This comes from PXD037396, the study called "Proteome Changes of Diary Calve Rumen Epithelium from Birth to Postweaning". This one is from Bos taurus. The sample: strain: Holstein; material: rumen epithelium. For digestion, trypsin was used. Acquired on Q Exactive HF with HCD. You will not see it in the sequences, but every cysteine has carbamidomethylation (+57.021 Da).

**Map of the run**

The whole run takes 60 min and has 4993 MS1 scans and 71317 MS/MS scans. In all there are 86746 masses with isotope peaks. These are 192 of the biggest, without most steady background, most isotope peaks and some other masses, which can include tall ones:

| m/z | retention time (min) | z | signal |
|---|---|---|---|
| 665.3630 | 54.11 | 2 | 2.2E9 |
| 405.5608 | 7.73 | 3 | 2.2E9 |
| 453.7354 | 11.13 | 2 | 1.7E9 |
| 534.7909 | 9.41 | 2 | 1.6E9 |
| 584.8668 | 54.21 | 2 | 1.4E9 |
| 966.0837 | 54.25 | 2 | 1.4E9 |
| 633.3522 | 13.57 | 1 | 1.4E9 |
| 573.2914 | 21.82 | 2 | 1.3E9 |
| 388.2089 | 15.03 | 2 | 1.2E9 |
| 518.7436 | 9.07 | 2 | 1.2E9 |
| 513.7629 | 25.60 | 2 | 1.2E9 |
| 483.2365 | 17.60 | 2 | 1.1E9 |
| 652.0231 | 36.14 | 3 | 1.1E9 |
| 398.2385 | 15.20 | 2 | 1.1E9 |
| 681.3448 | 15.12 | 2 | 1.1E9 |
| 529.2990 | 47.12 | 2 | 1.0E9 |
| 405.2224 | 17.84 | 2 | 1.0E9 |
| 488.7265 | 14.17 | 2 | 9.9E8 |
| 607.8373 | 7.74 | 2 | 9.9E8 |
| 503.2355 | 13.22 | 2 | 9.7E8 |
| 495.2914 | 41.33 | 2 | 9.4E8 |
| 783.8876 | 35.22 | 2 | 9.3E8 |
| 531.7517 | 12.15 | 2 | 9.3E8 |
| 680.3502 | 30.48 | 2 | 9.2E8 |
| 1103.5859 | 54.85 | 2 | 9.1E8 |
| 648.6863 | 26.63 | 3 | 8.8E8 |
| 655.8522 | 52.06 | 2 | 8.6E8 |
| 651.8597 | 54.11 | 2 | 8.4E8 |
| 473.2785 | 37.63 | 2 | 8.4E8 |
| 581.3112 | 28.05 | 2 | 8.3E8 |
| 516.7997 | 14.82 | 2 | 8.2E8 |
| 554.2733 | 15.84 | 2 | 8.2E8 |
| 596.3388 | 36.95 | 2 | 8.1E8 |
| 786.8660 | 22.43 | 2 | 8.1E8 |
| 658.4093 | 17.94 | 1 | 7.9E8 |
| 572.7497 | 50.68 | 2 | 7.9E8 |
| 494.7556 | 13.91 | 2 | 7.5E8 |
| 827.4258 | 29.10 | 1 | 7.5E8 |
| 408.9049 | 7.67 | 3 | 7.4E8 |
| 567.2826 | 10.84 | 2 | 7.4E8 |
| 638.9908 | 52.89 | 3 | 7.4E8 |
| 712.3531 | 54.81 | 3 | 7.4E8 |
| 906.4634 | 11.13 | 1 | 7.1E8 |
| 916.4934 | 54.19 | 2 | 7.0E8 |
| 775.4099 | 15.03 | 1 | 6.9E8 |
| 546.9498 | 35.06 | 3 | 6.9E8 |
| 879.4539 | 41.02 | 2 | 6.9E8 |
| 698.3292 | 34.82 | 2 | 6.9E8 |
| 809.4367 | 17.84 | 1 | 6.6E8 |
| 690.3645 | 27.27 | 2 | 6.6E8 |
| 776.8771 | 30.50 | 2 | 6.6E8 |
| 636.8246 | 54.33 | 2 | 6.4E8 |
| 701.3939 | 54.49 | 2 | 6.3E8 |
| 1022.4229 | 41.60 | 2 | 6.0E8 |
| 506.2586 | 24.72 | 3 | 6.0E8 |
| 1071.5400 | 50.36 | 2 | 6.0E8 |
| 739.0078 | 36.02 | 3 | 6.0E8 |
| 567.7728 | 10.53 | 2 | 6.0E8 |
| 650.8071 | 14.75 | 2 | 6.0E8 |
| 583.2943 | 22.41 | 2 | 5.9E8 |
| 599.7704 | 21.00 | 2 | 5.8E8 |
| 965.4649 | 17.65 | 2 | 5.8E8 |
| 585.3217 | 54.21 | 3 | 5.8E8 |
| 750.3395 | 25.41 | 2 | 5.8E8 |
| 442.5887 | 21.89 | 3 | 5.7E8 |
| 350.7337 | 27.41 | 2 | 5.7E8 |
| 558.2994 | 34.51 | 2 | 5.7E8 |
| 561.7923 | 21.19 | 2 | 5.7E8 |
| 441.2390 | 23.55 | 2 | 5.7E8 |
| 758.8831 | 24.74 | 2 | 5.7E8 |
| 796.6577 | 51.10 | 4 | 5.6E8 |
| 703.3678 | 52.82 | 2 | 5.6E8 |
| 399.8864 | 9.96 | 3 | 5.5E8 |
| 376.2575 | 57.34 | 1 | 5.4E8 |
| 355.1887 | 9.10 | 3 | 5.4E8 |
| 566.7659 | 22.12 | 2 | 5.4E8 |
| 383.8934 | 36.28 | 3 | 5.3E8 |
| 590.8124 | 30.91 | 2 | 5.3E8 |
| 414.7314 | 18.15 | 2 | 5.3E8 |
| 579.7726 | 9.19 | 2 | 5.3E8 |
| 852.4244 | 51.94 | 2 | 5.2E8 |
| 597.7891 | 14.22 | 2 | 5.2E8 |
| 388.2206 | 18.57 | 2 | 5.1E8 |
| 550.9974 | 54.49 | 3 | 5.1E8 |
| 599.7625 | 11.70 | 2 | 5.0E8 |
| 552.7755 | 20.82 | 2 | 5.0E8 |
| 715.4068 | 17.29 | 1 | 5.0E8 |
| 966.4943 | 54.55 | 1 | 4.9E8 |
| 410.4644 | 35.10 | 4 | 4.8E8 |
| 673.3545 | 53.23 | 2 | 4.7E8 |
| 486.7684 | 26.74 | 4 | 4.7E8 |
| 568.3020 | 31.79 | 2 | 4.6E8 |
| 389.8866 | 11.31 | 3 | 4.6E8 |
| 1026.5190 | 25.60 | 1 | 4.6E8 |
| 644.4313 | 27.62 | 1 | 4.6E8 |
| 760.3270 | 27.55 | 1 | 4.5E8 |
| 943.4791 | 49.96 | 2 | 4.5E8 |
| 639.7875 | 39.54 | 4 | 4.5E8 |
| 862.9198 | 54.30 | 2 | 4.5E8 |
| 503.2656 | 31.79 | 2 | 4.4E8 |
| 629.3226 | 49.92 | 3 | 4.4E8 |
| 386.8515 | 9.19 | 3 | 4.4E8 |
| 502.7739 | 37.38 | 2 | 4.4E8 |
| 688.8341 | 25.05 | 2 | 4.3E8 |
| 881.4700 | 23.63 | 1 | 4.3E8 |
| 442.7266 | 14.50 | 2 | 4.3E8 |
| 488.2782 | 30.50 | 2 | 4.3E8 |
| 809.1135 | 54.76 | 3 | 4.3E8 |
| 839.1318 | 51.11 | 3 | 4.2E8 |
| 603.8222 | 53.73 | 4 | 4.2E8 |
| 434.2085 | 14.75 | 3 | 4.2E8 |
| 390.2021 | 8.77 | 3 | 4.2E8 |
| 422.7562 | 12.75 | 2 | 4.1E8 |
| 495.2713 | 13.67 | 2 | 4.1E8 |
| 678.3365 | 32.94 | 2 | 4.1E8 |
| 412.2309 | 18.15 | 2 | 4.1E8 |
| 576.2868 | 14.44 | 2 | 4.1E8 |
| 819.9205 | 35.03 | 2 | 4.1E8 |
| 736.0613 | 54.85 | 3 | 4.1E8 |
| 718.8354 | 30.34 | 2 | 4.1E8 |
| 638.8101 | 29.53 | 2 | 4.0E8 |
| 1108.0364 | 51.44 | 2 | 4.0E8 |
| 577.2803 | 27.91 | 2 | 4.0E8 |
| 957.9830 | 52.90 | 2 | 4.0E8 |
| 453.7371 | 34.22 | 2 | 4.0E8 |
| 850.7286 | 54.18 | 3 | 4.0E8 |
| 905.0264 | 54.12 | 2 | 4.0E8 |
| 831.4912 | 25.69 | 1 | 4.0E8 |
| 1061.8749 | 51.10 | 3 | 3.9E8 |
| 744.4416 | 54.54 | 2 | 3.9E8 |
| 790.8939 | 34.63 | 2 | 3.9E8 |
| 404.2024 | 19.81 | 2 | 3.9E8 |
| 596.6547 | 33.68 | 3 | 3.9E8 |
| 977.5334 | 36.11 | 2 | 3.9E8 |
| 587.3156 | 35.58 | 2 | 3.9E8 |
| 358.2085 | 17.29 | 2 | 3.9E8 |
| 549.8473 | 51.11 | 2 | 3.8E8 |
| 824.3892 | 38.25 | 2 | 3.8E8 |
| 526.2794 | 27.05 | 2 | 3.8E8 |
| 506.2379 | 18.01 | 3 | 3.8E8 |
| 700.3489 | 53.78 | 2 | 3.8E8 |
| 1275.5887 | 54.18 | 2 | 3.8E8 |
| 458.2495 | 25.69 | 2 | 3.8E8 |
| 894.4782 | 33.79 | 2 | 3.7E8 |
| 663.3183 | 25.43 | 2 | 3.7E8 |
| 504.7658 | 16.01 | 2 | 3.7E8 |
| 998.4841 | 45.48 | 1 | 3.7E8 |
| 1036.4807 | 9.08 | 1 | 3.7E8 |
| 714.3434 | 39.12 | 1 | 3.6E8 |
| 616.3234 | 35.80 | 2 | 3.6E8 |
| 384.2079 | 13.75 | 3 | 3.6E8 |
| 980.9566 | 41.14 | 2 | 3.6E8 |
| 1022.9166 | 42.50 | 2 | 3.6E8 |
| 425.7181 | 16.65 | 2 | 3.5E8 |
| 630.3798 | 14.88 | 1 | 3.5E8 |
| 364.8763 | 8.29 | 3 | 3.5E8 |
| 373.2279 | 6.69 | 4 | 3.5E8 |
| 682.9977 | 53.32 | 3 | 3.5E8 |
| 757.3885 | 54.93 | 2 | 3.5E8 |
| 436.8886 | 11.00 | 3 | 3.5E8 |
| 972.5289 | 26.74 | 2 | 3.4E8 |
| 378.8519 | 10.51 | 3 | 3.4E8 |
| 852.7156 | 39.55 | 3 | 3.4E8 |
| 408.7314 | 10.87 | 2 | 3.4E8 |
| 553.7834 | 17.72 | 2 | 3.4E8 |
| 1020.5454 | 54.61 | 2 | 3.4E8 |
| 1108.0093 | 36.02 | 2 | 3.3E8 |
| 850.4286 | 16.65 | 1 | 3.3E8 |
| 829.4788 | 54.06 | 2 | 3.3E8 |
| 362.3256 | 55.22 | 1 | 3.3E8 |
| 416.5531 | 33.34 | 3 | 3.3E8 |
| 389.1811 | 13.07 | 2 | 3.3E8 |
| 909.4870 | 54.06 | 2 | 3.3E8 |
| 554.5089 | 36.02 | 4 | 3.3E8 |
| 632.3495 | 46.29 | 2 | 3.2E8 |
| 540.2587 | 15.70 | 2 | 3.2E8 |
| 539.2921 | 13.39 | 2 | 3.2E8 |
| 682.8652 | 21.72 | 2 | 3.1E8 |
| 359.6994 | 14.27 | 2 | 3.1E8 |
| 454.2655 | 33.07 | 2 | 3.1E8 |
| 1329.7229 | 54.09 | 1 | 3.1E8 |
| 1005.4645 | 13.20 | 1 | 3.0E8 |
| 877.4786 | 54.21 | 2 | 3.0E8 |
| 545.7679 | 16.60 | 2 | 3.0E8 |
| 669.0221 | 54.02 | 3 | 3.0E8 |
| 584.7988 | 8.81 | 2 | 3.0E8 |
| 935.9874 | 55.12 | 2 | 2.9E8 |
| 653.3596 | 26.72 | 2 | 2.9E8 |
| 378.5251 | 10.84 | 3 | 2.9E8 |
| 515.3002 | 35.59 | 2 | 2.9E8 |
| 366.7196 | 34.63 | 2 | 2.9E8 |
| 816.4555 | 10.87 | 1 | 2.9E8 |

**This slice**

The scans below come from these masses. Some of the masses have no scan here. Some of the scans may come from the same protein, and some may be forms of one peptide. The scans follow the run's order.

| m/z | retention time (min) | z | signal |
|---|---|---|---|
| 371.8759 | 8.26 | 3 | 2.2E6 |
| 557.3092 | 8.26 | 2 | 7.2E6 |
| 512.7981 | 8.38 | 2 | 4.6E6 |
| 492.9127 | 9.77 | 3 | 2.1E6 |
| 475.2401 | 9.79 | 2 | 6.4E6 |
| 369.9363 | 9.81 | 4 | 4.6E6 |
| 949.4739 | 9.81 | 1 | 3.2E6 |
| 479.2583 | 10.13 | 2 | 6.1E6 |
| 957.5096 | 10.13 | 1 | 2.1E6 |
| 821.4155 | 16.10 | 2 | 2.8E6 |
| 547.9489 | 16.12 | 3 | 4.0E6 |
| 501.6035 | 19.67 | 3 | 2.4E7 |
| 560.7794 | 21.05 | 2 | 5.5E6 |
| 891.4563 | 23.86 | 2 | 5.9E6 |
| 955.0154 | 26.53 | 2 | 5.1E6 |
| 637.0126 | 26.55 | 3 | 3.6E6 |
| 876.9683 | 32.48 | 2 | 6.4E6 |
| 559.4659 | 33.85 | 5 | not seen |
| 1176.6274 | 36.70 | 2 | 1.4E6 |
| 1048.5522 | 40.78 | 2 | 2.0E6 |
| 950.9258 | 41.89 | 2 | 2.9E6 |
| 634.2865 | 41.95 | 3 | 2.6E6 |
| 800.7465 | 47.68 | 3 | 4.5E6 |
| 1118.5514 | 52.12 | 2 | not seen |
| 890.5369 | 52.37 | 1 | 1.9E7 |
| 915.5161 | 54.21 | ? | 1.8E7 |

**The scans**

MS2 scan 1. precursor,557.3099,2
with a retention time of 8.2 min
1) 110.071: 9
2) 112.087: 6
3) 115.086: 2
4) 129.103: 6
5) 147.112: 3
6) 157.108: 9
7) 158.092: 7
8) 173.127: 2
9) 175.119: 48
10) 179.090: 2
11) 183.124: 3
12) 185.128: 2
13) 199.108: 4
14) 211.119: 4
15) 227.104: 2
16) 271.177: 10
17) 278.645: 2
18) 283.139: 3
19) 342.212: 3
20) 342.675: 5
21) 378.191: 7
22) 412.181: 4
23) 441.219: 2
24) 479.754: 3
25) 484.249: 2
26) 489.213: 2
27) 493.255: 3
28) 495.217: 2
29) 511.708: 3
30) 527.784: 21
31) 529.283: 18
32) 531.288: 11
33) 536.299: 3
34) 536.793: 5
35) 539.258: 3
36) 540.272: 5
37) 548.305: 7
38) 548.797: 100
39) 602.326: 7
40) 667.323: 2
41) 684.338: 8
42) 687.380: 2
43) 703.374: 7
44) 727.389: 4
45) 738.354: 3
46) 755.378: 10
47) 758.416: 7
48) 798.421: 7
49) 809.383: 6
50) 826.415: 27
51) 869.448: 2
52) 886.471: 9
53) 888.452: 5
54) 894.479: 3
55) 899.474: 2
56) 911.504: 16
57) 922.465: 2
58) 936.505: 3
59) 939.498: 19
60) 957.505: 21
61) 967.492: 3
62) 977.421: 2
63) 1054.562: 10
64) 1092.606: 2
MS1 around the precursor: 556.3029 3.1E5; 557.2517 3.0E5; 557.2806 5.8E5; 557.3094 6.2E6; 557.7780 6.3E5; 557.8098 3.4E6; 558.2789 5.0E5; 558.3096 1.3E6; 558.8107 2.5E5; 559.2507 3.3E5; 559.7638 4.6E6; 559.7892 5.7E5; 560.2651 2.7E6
First choice: RAQAEQAALR
How sure: 99%
From: Plectin (PLEC, A0A3Q1NIP5)
Interpreted peaks: 548.797 is precursor-NH3++; 175.119 is y1; 826.415 is b8; 957.505 is y9; 939.498 is b9; 911.504 is a9; 755.378 is b7; 271.177 is y2-NH3; 157.108 is y1-H2O; 886.471 is y8; 684.338 is b6; 378.191 is b7++; 548.305 is precursor-H2O++; 798.421 is a8; 158.092 is y1-NH3; 758.416 is y7; 809.383 is b8-NH3; 112.087 is imm R-NH3; 342.675 is b6++; 211.119 is b2-NH3; 738.354 is b7-NH3; 539.258 is b5-NH3; 342.212 is y3-NH3; 687.380 is y6; 667.323 is b6-NH3; 922.465 is b9-NH3; 869.448 is y8-NH3; 278.645 is b5++; 185.128 is internal AL

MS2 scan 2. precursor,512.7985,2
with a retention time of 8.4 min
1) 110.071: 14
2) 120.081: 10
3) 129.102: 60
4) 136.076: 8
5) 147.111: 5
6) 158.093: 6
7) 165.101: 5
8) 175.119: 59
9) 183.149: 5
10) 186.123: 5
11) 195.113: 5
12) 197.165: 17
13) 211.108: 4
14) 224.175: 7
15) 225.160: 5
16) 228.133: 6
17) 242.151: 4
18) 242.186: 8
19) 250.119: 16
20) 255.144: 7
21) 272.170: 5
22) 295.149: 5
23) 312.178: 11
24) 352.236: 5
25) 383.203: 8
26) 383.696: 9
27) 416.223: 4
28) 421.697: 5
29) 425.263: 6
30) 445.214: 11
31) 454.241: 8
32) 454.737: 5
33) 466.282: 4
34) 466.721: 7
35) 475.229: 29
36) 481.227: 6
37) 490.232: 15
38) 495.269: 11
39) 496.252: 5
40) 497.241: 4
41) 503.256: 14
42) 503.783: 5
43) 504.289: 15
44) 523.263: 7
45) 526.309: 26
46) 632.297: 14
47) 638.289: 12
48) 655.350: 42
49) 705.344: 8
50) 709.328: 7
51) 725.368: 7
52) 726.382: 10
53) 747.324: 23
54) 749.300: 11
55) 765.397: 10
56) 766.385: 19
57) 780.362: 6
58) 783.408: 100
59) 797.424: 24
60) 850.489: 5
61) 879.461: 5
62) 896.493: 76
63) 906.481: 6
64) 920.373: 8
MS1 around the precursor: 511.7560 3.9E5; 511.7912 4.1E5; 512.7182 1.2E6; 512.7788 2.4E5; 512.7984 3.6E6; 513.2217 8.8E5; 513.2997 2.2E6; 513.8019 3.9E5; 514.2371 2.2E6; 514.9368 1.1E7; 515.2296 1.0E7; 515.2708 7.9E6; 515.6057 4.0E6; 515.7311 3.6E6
First choice: KLQETLHR
How sure: 99%
From: Plectin (PLEC, A0A3Q1NIP5)
Interpreted peaks: 783.408 is y6; 896.493 is y7; 175.119 is y1; 655.350 is y5; 526.309 is y4; 766.385 is y6-NH3; 504.289 is precursor-NH3++; 110.071 is imm H; 312.178 is y2; 765.397 is y6-H2O; 383.696 is y6-NH3++; 242.186 is b2; 383.203 is y6-H2O++; 224.175 is b2-H2O; 255.144 is y4-NH3++; 158.093 is y1-NH3; 425.263 is y3; 352.236 is b3-H2O; 879.461 is y7-NH3; 225.160 is b2-NH3; 295.149 is y2-NH3; 242.151 is internal LQ
Probable second peptide in the scan: NYDESGSPR (2+), giving 272.170 is y2; 416.223 is y4; 503.256 is y5; 632.297 is y6; 747.324 is y7

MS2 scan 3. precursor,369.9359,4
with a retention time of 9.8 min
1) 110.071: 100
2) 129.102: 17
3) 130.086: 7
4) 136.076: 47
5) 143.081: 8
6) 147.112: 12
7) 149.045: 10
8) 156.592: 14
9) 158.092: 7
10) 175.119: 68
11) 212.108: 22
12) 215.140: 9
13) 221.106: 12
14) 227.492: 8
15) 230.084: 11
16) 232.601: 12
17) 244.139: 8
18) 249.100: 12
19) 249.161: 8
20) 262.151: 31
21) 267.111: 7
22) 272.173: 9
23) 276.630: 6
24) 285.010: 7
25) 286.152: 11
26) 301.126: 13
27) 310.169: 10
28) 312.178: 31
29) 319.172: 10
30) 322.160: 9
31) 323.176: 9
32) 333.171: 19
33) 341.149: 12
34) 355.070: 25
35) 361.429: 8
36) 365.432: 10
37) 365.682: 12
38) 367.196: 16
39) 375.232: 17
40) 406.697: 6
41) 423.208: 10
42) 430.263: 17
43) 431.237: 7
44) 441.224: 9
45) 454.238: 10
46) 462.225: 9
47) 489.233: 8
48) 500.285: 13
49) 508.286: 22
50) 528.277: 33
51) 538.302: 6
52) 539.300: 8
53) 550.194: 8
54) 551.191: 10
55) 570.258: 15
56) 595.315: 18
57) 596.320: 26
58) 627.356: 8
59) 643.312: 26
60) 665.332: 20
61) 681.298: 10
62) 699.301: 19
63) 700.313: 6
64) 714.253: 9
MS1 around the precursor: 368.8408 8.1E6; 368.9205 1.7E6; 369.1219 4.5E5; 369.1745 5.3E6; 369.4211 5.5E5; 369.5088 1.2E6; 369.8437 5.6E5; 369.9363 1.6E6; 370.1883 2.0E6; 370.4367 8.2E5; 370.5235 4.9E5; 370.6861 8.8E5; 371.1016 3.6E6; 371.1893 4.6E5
First choice: ERLEHLEEEHR
How sure: 99%
From: Plectin (PLEC, A0A3Q1NIP5)
Interpreted peaks: 110.071 is imm H; 175.119 is y1; 528.277 is b4; 312.178 is y2; 212.108 is y3-H2O++; 665.332 is b5; 333.171 is b5++; 699.301 is y5; 570.258 is y4; 156.592 is y2++; 500.285 is a4; 341.149 is y5-H2O++; 365.682 is precursor-NH3++++; 249.100 is internal EH-H2O; 286.152 is b2; 365.432 is precursor-H2O++++; 423.208 is y3-H2O; 454.238 is b7++; 681.298 is y5-H2O; 441.224 is y3; 158.092 is y1-NH3; 267.111 is internal EH; 276.630 is y4-H2O++; 406.697 is y6++

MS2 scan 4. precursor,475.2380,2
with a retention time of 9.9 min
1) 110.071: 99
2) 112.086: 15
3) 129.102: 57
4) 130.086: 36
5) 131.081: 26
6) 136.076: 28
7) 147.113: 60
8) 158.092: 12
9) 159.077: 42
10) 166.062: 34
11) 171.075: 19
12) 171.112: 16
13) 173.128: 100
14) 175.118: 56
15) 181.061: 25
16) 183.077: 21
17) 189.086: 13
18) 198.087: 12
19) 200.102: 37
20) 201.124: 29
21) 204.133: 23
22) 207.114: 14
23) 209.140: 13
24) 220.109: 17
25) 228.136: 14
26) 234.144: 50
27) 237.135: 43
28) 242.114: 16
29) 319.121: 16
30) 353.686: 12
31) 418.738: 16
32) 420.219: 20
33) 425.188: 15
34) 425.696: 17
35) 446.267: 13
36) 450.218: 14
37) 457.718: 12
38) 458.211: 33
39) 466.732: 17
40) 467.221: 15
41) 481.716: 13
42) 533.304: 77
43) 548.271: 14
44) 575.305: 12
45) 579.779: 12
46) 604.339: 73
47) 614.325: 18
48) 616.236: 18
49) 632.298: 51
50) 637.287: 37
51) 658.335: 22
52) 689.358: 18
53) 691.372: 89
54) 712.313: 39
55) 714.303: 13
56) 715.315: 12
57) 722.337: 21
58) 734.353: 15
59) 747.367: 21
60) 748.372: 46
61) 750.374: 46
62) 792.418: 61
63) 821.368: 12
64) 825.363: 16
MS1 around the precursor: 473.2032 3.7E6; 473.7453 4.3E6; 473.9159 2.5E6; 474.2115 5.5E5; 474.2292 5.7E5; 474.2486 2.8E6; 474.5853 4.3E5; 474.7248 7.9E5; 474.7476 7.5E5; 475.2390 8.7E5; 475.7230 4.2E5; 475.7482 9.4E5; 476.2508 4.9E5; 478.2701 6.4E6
First choice: VQM[Oxidation]EELGK
How sure: 90%
From: Plectin (PLEC, A0A3Q1NIP5)
Interpreted peaks: 147.113 is y1; 129.102 is y1-H2O; 130.086 is y1-NH3; 204.133 is y2; 722.337 is y6; 616.236 is b5-NH3; 466.732 is precursor-NH3++; 425.696 is y7++; 228.136 is b2; 446.267 is y4; 575.305 is y5

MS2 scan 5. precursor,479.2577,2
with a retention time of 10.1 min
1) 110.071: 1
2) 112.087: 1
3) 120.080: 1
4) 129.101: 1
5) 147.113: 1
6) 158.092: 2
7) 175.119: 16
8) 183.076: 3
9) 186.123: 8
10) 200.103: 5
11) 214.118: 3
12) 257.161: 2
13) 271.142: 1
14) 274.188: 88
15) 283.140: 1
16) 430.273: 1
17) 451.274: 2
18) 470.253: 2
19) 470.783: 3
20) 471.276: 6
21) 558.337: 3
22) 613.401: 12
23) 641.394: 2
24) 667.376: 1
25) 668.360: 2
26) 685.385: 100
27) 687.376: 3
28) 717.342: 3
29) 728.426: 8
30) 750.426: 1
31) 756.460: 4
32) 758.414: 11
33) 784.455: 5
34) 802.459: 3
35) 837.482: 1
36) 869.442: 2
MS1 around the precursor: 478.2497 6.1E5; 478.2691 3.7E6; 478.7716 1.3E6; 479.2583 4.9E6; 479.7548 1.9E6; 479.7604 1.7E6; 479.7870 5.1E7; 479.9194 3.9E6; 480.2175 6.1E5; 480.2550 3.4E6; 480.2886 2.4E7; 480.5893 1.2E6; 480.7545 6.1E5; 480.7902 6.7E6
Against scan 1, the neutral mass is about 156.10 Da lighter. Recurring here: scan 1's y1, y6 and y7.
First choice: AQAEQAALR
How sure: 99%
From: Plectin (PLEC, A0A3Q1NIP5)
Interpreted peaks: 175.119 is y1; 758.414 is y7; 200.103 is b2; 687.376 is y6; 183.076 is b2-NH3; 558.337 is y5; 869.442 is y8-NH3; 158.092 is y1-NH3; 470.253 is precursor-H2O++; 430.273 is y4; 112.087 is imm R-NH3; 271.142 is b3

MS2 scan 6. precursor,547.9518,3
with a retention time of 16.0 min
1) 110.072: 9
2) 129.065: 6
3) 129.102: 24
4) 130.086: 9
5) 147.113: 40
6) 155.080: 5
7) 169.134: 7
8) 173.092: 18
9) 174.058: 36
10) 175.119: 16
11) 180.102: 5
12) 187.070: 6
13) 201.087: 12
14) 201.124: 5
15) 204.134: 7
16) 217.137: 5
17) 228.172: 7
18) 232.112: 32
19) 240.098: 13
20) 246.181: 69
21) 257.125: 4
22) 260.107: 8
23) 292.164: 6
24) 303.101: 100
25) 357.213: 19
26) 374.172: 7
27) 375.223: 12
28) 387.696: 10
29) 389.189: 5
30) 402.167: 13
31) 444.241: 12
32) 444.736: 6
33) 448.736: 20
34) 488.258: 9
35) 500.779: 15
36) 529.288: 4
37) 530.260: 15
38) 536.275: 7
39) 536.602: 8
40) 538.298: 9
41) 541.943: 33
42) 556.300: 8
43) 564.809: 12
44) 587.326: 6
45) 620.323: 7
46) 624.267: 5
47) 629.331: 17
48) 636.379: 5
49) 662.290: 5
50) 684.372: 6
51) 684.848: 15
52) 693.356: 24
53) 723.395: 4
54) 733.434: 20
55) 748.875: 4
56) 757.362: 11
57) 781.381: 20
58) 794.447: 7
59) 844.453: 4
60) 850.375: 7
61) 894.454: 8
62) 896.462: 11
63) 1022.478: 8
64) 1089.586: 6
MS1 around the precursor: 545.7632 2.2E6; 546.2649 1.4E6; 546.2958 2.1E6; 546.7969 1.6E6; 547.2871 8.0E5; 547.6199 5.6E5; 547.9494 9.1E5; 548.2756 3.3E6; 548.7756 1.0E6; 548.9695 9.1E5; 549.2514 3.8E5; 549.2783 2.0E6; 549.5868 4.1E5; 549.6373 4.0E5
First choice: QQQEQLLAEENRR
How sure: 99%
From: Plectin (PLEC, A0A3Q1NIP5)
Interpreted peaks: 541.943 is precursor-H2O+++; 693.356 is y11++; 629.331 is y10++; 175.119 is y1; 500.779 is y8++; 684.848 is y11-NH3++; 240.098 is b2-NH3; 444.241 is y7++; 564.809 is y9++; 757.362 is y6-NH3; 387.696 is y6++; 556.300 is y4-H2O; 620.323 is y10-H2O++; 257.125 is b2; 748.875 is y12-NH3++

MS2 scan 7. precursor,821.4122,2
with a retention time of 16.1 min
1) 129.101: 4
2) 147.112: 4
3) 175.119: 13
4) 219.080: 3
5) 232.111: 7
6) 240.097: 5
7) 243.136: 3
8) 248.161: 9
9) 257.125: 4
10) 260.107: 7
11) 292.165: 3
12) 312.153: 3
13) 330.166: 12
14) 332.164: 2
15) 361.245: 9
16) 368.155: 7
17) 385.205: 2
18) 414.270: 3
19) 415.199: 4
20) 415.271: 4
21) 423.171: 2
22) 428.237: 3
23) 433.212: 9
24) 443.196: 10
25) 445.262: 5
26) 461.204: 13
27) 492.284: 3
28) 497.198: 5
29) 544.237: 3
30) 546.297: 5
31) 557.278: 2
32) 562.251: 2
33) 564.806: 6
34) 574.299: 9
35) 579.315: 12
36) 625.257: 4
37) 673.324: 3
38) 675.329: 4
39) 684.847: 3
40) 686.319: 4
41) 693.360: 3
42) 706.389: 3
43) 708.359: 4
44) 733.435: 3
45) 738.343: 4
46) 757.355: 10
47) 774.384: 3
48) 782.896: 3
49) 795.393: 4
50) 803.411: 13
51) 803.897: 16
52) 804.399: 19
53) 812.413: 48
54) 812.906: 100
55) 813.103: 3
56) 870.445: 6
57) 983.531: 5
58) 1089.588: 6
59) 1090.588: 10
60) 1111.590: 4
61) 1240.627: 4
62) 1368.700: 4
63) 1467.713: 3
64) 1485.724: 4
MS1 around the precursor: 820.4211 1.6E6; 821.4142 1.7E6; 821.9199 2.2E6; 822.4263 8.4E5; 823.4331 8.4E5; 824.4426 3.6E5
The same neutral mass as scan 6, at another charge and at about the same time. Shared peaks include that scan's b2, y1, y9++ and y11++.
First choice: QQQEQLLAEENRR
How sure: 90%
From: Plectin (PLEC, A0A3Q1NIP5)
Interpreted peaks: 812.906 is precursor-NH3++; 812.413 is precursor-H2O++; 175.119 is y1; 757.355 is y6-NH3; 574.299 is y4; 368.155 is b3-NH3; 870.445 is y7-NH3; 564.806 is y9++; 497.198 is b4-NH3; 983.531 is y8-NH3; 240.097 is b2-NH3; 445.262 is y3; 257.125 is b2; 1111.590 is y9-NH3; 738.343 is b6-NH3; 625.257 is b5-NH3; 1368.700 is y11-NH3; 1240.627 is y10-NH3; 686.319 is y5-NH3; 684.847 is y11-NH3++; 774.384 is y6; 1467.713 is b12; 428.237 is y3-NH3; 693.360 is y11++; 557.278 is y4-NH3

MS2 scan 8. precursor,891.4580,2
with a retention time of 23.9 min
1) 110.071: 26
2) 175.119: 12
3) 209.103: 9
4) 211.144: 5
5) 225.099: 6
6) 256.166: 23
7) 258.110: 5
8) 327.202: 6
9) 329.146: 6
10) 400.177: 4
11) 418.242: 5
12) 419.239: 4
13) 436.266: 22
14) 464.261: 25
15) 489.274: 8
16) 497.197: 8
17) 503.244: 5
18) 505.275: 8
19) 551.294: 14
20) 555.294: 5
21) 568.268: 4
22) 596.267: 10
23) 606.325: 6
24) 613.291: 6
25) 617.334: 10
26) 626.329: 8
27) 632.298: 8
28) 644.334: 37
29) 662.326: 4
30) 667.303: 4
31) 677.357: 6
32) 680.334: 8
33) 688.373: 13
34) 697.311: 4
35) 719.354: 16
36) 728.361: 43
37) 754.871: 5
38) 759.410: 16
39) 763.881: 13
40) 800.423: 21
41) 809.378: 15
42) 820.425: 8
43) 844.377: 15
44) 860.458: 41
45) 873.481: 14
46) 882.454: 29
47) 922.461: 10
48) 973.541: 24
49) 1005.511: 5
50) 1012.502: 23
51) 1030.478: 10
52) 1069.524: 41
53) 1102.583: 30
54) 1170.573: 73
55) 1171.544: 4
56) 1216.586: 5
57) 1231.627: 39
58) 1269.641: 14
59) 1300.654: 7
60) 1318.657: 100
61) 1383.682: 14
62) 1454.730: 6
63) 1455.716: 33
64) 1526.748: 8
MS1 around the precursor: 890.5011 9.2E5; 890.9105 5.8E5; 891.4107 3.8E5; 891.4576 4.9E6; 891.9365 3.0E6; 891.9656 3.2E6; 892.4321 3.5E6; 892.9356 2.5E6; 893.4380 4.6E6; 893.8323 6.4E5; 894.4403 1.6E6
First choice: AALAHSEEITAAQAAATR
How sure: 99%
From: Plectin (PLEC, A0A3Q1NIP5)
Interpreted peaks: 1318.657 is y13; 728.361 is y14++; 860.458 is y9; 1231.627 is y12; 1455.716 is y14; 1102.583 is y11; 882.454 is precursor-H2O++; 110.071 is imm H; 464.261 is b5; 973.541 is y10; 256.166 is b3; 436.266 is a5; 759.410 is y8; 719.354 is y14-H2O++; 809.378 is b8; 551.294 is b6; 688.373 is y7; 763.881 is y15++; 175.119 is y1; 922.461 is b9; 617.334 is y6; 209.103 is internal AH; 489.274 is y5; 1526.748 is y15; 680.334 is b7; 820.425 is y16++; 1300.654 is y13-H2O; 225.099 is internal HS; 327.202 is b4; 418.242 is y4; 754.871 is y15-H2O++; 662.326 is b7-H2O
Probable second peptide in the scan: GAEAANVTGPDGVPVEGSR (2+), giving 258.110 is b3; 329.146 is b4; 613.291 is b7; 644.334 is y6; 800.423 is y8; 1012.502 is y10; 1069.524 is y11; 1170.573 is y12; 1269.641 is y13; 1383.682 is y14; 1454.730 is y15

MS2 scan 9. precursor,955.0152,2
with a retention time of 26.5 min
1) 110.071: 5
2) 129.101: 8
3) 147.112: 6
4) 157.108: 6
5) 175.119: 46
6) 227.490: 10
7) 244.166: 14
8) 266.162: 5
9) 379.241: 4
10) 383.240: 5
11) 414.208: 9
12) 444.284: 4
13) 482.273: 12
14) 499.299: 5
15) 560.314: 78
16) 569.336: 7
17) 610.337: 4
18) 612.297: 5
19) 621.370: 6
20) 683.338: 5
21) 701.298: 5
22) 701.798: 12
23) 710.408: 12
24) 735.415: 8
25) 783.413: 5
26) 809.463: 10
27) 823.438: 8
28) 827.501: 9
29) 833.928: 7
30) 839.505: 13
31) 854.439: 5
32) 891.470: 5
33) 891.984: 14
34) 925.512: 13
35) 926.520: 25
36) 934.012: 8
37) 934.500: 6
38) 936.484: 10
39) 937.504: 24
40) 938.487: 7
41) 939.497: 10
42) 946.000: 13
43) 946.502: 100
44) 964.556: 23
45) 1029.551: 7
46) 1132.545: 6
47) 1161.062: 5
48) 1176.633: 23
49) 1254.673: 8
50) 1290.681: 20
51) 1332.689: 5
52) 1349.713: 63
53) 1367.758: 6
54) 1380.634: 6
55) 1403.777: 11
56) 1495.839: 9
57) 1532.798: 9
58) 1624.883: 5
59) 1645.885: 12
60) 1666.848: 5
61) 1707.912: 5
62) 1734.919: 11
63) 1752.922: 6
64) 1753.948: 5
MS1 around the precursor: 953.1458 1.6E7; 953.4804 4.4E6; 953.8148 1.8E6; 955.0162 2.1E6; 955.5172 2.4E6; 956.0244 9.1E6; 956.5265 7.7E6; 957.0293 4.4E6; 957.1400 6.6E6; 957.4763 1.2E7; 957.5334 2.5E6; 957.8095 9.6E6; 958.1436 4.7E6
First choice: RQEQIQAVPLADSQAVR
How sure: 99%
From: Plectin (PLEC, A0A3Q1NIP5)
Interpreted peaks: 946.502 is precursor-NH3++; 560.314 is y5; 1349.713 is b12; 175.119 is y1; 946.000 is precursor-H2O++; 1734.919 is b16; 936.484 is b8-NH3; 939.497 is y9-NH3; 414.208 is b3; 1495.839 is y14; 1254.673 is y12; 1752.922 is y16; 157.108 is y1-H2O; 1367.758 is y13; 854.439 is b7; 612.297 is internal PLADSQ; 783.413 is b6; 1332.689 is b12-NH3; 1624.883 is y15

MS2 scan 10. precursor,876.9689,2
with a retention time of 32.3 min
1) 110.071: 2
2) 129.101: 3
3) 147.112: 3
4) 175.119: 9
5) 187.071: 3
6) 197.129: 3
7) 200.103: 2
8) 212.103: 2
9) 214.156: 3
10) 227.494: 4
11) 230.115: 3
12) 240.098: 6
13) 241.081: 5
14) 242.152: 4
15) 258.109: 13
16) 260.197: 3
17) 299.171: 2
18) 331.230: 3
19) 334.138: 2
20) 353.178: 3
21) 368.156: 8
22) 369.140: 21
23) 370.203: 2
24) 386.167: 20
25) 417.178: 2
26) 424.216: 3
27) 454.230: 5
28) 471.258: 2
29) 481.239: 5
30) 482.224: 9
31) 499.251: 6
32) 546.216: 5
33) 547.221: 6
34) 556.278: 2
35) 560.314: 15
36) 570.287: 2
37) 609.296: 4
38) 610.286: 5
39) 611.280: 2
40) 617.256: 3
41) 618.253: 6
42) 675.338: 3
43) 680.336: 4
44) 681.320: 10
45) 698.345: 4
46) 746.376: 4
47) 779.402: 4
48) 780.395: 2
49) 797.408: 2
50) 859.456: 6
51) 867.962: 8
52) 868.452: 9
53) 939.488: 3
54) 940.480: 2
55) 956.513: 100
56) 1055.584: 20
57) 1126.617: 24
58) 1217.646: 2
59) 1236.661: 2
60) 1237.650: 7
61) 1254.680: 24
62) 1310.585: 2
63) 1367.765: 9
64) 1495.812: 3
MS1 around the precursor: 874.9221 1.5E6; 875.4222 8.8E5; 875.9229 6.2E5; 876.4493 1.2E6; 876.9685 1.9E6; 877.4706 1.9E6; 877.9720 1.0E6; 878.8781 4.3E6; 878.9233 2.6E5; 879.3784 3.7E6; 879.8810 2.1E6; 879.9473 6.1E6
Against scan 9, this peptide measures about 156.09 Da lighter. Shared peaks include that scan's y1, y5, y12, y13 and y14. Shifted by that mass: that scan's b3 to 258.109 (b2 here), b7 to 698.345 (b6 here).
First choice: QEQIQAVPLADSQAVR
How sure: 99%
From: Plectin (PLEC, A0A3Q1NIP5)
Interpreted peaks: 956.513 is y9; 1126.617 is y11; 1254.680 is y12; 369.140 is b3-NH3; 386.167 is b3; 1055.584 is y10; 560.314 is y5; 258.109 is b2; 681.320 is b6-NH3; 1367.765 is y13; 868.452 is precursor-NH3++; 175.119 is y1; 482.224 is b4-NH3; 368.156 is b3-H2O; 867.962 is precursor-H2O++; 1237.650 is y12-NH3; 859.456 is y8; 499.251 is b4; 240.098 is b2-H2O; 610.286 is b5-NH3; 241.081 is b2-NH3; 481.239 is b4-H2O; 779.402 is b7-H2O; 680.336 is b6-H2O; 609.296 is b5-H2O; 698.345 is b6; 242.152 is internal QI; 746.376 is y7; 675.338 is y6; 214.156 is internal QI-CO; 230.115 is a2; 197.129 is internal VP; 187.071 is internal AD; 1495.812 is y14; 939.488 is y9-NH3; 299.171 is internal QAV; 780.395 is b7-NH3; 200.103 is internal QA; 471.258 is a4; 797.408 is b7; 1236.661 is y12-H2O

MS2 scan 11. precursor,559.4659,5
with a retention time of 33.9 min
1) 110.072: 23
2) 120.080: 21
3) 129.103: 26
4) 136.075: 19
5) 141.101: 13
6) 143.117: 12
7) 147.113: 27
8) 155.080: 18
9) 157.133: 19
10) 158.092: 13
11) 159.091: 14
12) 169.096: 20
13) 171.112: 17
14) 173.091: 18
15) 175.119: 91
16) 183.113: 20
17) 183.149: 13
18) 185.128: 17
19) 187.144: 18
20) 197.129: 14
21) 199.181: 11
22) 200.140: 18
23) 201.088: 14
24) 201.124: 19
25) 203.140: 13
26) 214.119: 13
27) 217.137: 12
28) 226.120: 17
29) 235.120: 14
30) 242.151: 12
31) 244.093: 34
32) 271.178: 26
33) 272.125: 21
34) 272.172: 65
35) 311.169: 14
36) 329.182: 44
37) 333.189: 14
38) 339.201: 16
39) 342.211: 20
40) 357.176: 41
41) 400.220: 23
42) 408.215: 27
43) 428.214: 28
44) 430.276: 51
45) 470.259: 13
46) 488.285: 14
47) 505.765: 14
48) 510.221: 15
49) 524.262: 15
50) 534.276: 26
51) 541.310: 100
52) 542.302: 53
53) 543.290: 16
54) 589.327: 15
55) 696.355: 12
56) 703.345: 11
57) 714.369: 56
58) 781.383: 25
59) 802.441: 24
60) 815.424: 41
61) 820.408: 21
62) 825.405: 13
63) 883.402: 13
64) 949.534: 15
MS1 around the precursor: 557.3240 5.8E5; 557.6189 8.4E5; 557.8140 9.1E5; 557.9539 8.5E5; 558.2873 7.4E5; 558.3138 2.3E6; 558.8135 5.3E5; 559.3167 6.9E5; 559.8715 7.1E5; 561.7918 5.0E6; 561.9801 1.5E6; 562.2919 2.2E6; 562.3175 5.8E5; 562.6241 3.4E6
First choice: QVEATVHKGDECQMLGPAQPFHWK
How sure: 90%
From: Plectin (PLEC, A0A3Q1NIP5)
Interpreted peaks: 714.369 is y5; 329.182 is a3; 357.176 is b3; 428.214 is b4; 147.113 is y1; 534.276 is y9++; 129.103 is y1-H2O; 400.220 is a4; 110.072 is imm H; 120.080 is imm F; 200.140 is a2; 226.120 is internal GPA; 339.201 is internal LGPA; 524.262 is b10-H2O++; 505.765 is y8++; 159.091 is imm W; 333.189 is y2; 883.402 is b16-H2O++; 470.259 is y3; 825.405 is y6-NH3

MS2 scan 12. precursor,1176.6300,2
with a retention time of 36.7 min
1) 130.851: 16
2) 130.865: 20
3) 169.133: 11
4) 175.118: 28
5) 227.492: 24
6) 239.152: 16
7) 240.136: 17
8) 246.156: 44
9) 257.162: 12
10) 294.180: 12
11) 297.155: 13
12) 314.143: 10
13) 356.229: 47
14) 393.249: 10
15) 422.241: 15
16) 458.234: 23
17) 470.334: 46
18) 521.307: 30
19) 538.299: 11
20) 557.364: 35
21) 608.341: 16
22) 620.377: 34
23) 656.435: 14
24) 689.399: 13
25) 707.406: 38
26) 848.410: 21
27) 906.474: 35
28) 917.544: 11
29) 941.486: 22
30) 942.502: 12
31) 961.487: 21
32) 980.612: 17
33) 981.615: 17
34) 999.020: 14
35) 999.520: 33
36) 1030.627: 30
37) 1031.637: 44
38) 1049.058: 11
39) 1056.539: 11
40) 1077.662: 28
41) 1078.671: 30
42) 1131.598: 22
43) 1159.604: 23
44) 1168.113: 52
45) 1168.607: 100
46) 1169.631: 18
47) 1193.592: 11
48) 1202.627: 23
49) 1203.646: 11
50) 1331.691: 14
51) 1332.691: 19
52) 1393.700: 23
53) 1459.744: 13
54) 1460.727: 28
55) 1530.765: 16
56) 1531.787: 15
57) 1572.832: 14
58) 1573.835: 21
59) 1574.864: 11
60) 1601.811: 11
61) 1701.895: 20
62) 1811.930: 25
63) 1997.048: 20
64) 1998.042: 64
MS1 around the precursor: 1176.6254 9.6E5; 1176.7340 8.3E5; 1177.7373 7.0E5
First choice: QKVPAQQLQEAGILSTEEVQR
How sure: 99%
From: Plectin (PLEC, A0A3Q1NIP5)
Interpreted peaks: 1168.607 is precursor-NH3++ isotope; 1168.113 is precursor-NH3++; 356.229 is b3; 906.474 is y16-NH3++; 999.520 is y18++ isotope; 175.118 is y1; 1811.930 is y16-NH3; 1202.627 is y11; 941.486 is y17-H2O++; 1131.598 is y10; 961.487 is y8; 1573.835 is y14 isotope; 848.410 is y7; 1997.048 is y18; 1332.691 is y12 isotope; 240.136 is b2-NH3; 239.152 is b2-H2O; 1331.691 is y12; 999.020 is y18++; 1572.832 is y14; 1459.744 is y13; 297.155 is internal PAQ; 257.162 is b2; 1203.646 is b11-H2O; 538.299 is internal PAQQL; 1574.864 is b15-NH3

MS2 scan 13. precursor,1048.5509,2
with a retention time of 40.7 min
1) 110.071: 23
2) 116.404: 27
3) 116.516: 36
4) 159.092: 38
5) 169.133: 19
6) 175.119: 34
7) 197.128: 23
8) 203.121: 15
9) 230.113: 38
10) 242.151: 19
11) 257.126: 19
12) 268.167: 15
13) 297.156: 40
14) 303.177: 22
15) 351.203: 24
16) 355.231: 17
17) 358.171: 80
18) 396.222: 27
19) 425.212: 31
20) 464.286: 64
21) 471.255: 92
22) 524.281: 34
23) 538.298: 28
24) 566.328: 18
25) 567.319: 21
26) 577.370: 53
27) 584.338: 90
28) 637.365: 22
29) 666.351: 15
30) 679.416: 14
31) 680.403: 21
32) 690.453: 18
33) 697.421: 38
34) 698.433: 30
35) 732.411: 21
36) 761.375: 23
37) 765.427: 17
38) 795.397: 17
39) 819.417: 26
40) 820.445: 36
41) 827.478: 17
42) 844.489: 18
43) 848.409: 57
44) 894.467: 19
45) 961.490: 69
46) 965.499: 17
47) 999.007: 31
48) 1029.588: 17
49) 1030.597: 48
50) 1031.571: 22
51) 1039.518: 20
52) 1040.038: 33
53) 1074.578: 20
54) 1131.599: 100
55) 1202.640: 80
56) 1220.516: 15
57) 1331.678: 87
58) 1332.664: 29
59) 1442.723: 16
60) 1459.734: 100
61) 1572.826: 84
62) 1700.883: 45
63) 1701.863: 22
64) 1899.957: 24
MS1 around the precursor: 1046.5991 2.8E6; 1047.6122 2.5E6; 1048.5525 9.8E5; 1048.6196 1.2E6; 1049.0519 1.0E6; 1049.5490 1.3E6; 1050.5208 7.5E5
Relative to scan 12, the neutral mass is about 256.16 Da lighter. The peaks in common include that scan's y7, y8, y10, y11, y12, y13, y14 and y18++.
First choice: VPAQQLQEAGILSTEEVQR
How sure: 99%
From: Plectin (PLEC, A0A3Q1NIP5)
Interpreted peaks: 1131.599 is y10; 1459.734 is y13; 1331.678 is y12; 1572.826 is y14; 1202.640 is y11; 961.490 is y8; 848.409 is y7; 1700.883 is y15; 297.156 is internal PAQ; 175.119 is y1; 524.281 is b5; 1040.038 is precursor-NH3++; 999.007 is y18++; 425.212 is internal PAQQ; 538.298 is internal PAQQL; 396.222 is b4; 1899.957 is y17; 197.128 is b2; 761.375 is y6; 303.177 is y2; 637.365 is b6; 1074.578 is y9; 242.151 is internal QL; 257.126 is internal QQ; 169.133 is a2; 894.467 is b8; 765.427 is b7; 355.231 is internal AGIL; 965.499 is b9; 1442.723 is y13-NH3; 666.351 is y12++; 268.167 is b3

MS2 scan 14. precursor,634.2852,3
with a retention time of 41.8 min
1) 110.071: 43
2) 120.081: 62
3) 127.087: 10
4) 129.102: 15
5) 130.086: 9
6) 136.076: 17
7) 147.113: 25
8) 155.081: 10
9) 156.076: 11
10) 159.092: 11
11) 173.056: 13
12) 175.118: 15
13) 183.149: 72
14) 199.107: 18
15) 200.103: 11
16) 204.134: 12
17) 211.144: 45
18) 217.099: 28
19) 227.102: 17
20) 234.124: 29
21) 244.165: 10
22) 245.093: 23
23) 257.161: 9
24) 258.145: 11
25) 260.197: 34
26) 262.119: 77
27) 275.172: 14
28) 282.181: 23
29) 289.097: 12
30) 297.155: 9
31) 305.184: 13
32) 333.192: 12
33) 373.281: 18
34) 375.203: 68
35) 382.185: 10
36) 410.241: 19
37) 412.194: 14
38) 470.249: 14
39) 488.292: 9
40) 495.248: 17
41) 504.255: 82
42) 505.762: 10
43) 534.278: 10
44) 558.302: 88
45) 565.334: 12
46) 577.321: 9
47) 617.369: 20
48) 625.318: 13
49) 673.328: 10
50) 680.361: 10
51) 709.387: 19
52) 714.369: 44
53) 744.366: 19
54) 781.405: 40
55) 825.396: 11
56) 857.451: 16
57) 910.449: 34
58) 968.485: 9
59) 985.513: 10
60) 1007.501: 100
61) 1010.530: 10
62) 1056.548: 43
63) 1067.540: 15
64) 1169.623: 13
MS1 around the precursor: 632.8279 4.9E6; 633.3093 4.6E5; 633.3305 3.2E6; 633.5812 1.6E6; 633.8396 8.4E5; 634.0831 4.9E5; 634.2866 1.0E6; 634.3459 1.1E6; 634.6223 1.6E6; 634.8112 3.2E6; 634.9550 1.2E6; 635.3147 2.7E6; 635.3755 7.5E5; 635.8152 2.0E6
Relative to scan 11, this peptide measures about 892.46 Da lighter. Shared peaks include that scan's y1, y2, y3, y5, y8++ and y9++.
First choice: GDECQMLGPAQPFHWK
How sure: 90%
From: Plectin (PLEC, A0A3Q1NIP5)
Interpreted peaks: 120.081 is imm F; 714.369 is y5; 110.071 is imm H; 147.113 is y1; 1067.540 is y9; 129.102 is y1-H2O; 470.249 is y3; 173.056 is b2; 333.192 is y2; 159.092 is imm W; 825.396 is y6-NH3; 534.278 is y9++; 1010.530 is y8; 505.762 is y8++; 130.086 is y1-NH3
Probable second peptide in the scan: PLAQLADPWQK (2+), giving 211.144 is b2; 275.172 is y2; 282.181 is b3; 410.241 is b4; 558.302 is y4; 673.328 is y5; 709.387 is b7; 744.366 is y6; 857.451 is y7; 985.513 is y8; 1056.548 is y9

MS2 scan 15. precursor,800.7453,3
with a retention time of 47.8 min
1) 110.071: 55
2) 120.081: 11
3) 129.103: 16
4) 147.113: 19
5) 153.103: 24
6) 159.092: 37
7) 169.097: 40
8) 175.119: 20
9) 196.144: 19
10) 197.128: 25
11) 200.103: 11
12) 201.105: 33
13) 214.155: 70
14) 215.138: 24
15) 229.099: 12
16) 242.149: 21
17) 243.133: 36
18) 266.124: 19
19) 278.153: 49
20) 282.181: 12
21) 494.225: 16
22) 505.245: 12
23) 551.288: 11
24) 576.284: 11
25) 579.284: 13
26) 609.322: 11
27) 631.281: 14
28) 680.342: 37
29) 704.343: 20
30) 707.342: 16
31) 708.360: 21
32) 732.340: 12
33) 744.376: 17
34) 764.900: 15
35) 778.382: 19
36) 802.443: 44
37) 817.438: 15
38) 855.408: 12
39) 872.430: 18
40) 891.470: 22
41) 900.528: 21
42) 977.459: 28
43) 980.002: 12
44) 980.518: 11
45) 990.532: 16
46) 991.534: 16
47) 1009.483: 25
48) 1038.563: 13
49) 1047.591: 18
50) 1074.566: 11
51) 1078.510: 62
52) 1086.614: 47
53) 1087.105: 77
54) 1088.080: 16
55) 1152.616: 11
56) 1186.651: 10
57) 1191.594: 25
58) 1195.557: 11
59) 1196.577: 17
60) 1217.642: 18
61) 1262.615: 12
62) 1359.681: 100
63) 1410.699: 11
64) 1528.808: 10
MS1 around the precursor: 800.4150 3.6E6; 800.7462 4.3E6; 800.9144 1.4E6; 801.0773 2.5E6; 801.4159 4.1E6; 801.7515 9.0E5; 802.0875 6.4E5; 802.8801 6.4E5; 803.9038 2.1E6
First choice: LEAQHQALVTLWHQLHTDMK isolated at M+1
How sure: 75%
Also possible: something else, probability 25%
From: Plectin (PLEC, A0A3Q1NIP5), if the peptide is right
Interpreted peaks: 110.071 is imm H; 278.153 is y2; 159.092 is imm W; 243.133 is b2; 1009.483 is y8; 215.138 is a2; 891.470 is b8; 147.113 is y1; 778.382 is b7; 872.430 is y7; 744.376 is y6; 494.225 is y4; 991.534 is b9 isotope; 990.532 is b9; 707.342 is b6; 129.103 is y1-H2O; 631.281 is y5; 579.284 is b5; 855.408 is y7-NH3; 505.245 is y8++; 551.288 is a5; 1195.557 is y9; 1074.566 is b10-NH3; 1186.651 is b11-H2O

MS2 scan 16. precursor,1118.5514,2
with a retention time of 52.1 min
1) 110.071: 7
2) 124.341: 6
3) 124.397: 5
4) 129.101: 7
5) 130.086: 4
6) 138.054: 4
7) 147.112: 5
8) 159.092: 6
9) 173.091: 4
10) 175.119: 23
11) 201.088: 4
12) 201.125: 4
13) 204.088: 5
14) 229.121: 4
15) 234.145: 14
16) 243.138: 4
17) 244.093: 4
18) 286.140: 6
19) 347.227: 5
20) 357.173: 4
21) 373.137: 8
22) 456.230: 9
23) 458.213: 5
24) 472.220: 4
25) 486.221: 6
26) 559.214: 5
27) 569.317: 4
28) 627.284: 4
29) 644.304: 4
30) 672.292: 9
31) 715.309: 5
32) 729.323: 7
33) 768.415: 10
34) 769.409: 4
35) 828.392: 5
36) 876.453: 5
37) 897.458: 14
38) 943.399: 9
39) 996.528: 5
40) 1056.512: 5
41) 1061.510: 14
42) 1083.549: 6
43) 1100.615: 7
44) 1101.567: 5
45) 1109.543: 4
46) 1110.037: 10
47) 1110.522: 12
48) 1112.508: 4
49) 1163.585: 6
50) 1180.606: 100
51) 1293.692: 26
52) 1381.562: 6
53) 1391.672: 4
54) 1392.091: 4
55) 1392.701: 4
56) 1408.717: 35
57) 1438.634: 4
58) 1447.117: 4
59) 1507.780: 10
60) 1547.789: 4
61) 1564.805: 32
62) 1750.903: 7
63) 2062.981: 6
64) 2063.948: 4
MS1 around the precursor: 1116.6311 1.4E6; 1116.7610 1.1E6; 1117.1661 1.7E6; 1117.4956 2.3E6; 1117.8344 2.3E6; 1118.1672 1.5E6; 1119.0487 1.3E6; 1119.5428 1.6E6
First choice: LDGAEWGVDLPSVEAQLGSHR
How sure: 99%
From: Plectin (PLEC, A0A3Q1NIP5)
Interpreted peaks: 1180.606 is y11; 1408.717 is y13; 1564.805 is y15; 1293.692 is y12; 175.119 is y1; 897.458 is y8; 768.415 is y7; 1110.037 is precursor-NH3++; 1507.780 is y14; 943.399 is b9; 456.230 is y4; 672.292 is b6; 373.137 is internal DGAE; 1750.903 is y16; 729.323 is b7; 110.071 is imm H; 1083.549 is y10; 286.140 is b3; 486.221 is b5; 159.092 is imm W; 1163.585 is y11-NH3; 828.392 is b8; 1056.512 is b10; 996.528 is y9; 644.304 is a6; 569.317 is y5; 1109.543 is precursor-H2O++; 201.088 is internal AE; 1391.672 is y13-NH3; 357.173 is b4; 1547.789 is y15-NH3; 173.091 is internal AE-CO; 201.125 is a2; 244.093 is internal DGA; 472.220 is internal EWGV; 229.121 is b2

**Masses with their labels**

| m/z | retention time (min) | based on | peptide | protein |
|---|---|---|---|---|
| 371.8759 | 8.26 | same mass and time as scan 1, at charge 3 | RAQAEQAALR | PLEC |
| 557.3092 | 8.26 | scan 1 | RAQAEQAALR | PLEC |
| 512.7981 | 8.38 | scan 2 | KLQETLHR | PLEC |
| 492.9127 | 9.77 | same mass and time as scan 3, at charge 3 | ERLEHLEEEHR | PLEC |
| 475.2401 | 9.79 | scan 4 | VQM[Oxidation]EELGK | PLEC |
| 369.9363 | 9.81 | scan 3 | ERLEHLEEEHR | PLEC |
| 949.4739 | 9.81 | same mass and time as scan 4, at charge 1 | VQM[Oxidation]EELGK | PLEC |
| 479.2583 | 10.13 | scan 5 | AQAEQAALR | PLEC |
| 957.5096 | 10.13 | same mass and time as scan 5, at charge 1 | AQAEQAALR | PLEC |
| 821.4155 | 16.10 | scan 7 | QQQEQLLAEENRR | PLEC |
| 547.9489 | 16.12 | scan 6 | QQQEQLLAEENRR | PLEC |
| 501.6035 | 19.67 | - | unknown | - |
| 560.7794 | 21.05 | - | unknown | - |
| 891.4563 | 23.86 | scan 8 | AALAHSEEITAAQAAATR | PLEC |
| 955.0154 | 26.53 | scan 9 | RQEQIQAVPLADSQAVR | PLEC |
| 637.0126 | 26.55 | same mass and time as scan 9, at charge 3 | RQEQIQAVPLADSQAVR | PLEC |
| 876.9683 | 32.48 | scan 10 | QEQIQAVPLADSQAVR | PLEC |
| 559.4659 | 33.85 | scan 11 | QVEATVHKGDECQMLGPAQPFHWK | PLEC |
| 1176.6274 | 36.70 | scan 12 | QKVPAQQLQEAGILSTEEVQR | PLEC |
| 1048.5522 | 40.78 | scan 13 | VPAQQLQEAGILSTEEVQR | PLEC |
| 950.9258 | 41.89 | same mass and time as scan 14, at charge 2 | GDECQMLGPAQPFHWK | PLEC |
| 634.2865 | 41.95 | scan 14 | GDECQMLGPAQPFHWK | PLEC |
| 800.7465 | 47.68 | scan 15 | LEAQHQALVTLWHQLHTDMK isolated at M+1 (uncertain) | PLEC, if the peptide is right |
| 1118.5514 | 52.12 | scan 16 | LDGAEWGVDLPSVEAQLGSHR | PLEC |
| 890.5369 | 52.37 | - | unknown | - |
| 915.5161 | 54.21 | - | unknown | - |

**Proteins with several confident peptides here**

- Scans 1, 2, 3, 4, 5, 6, 7, 8, 9, 10, 11, 12, 13, 14 and 16: 14 peptides of Plectin (PLEC, A0A3Q1NIP5). These scans cover residues 523-543, 724-731, 801-824, 1242-1258, 2162-2171, 2248-2255, 2594-2606, 2609-2637 and 2662-2682 of its 4558 residues. Scan 15 may belong here too.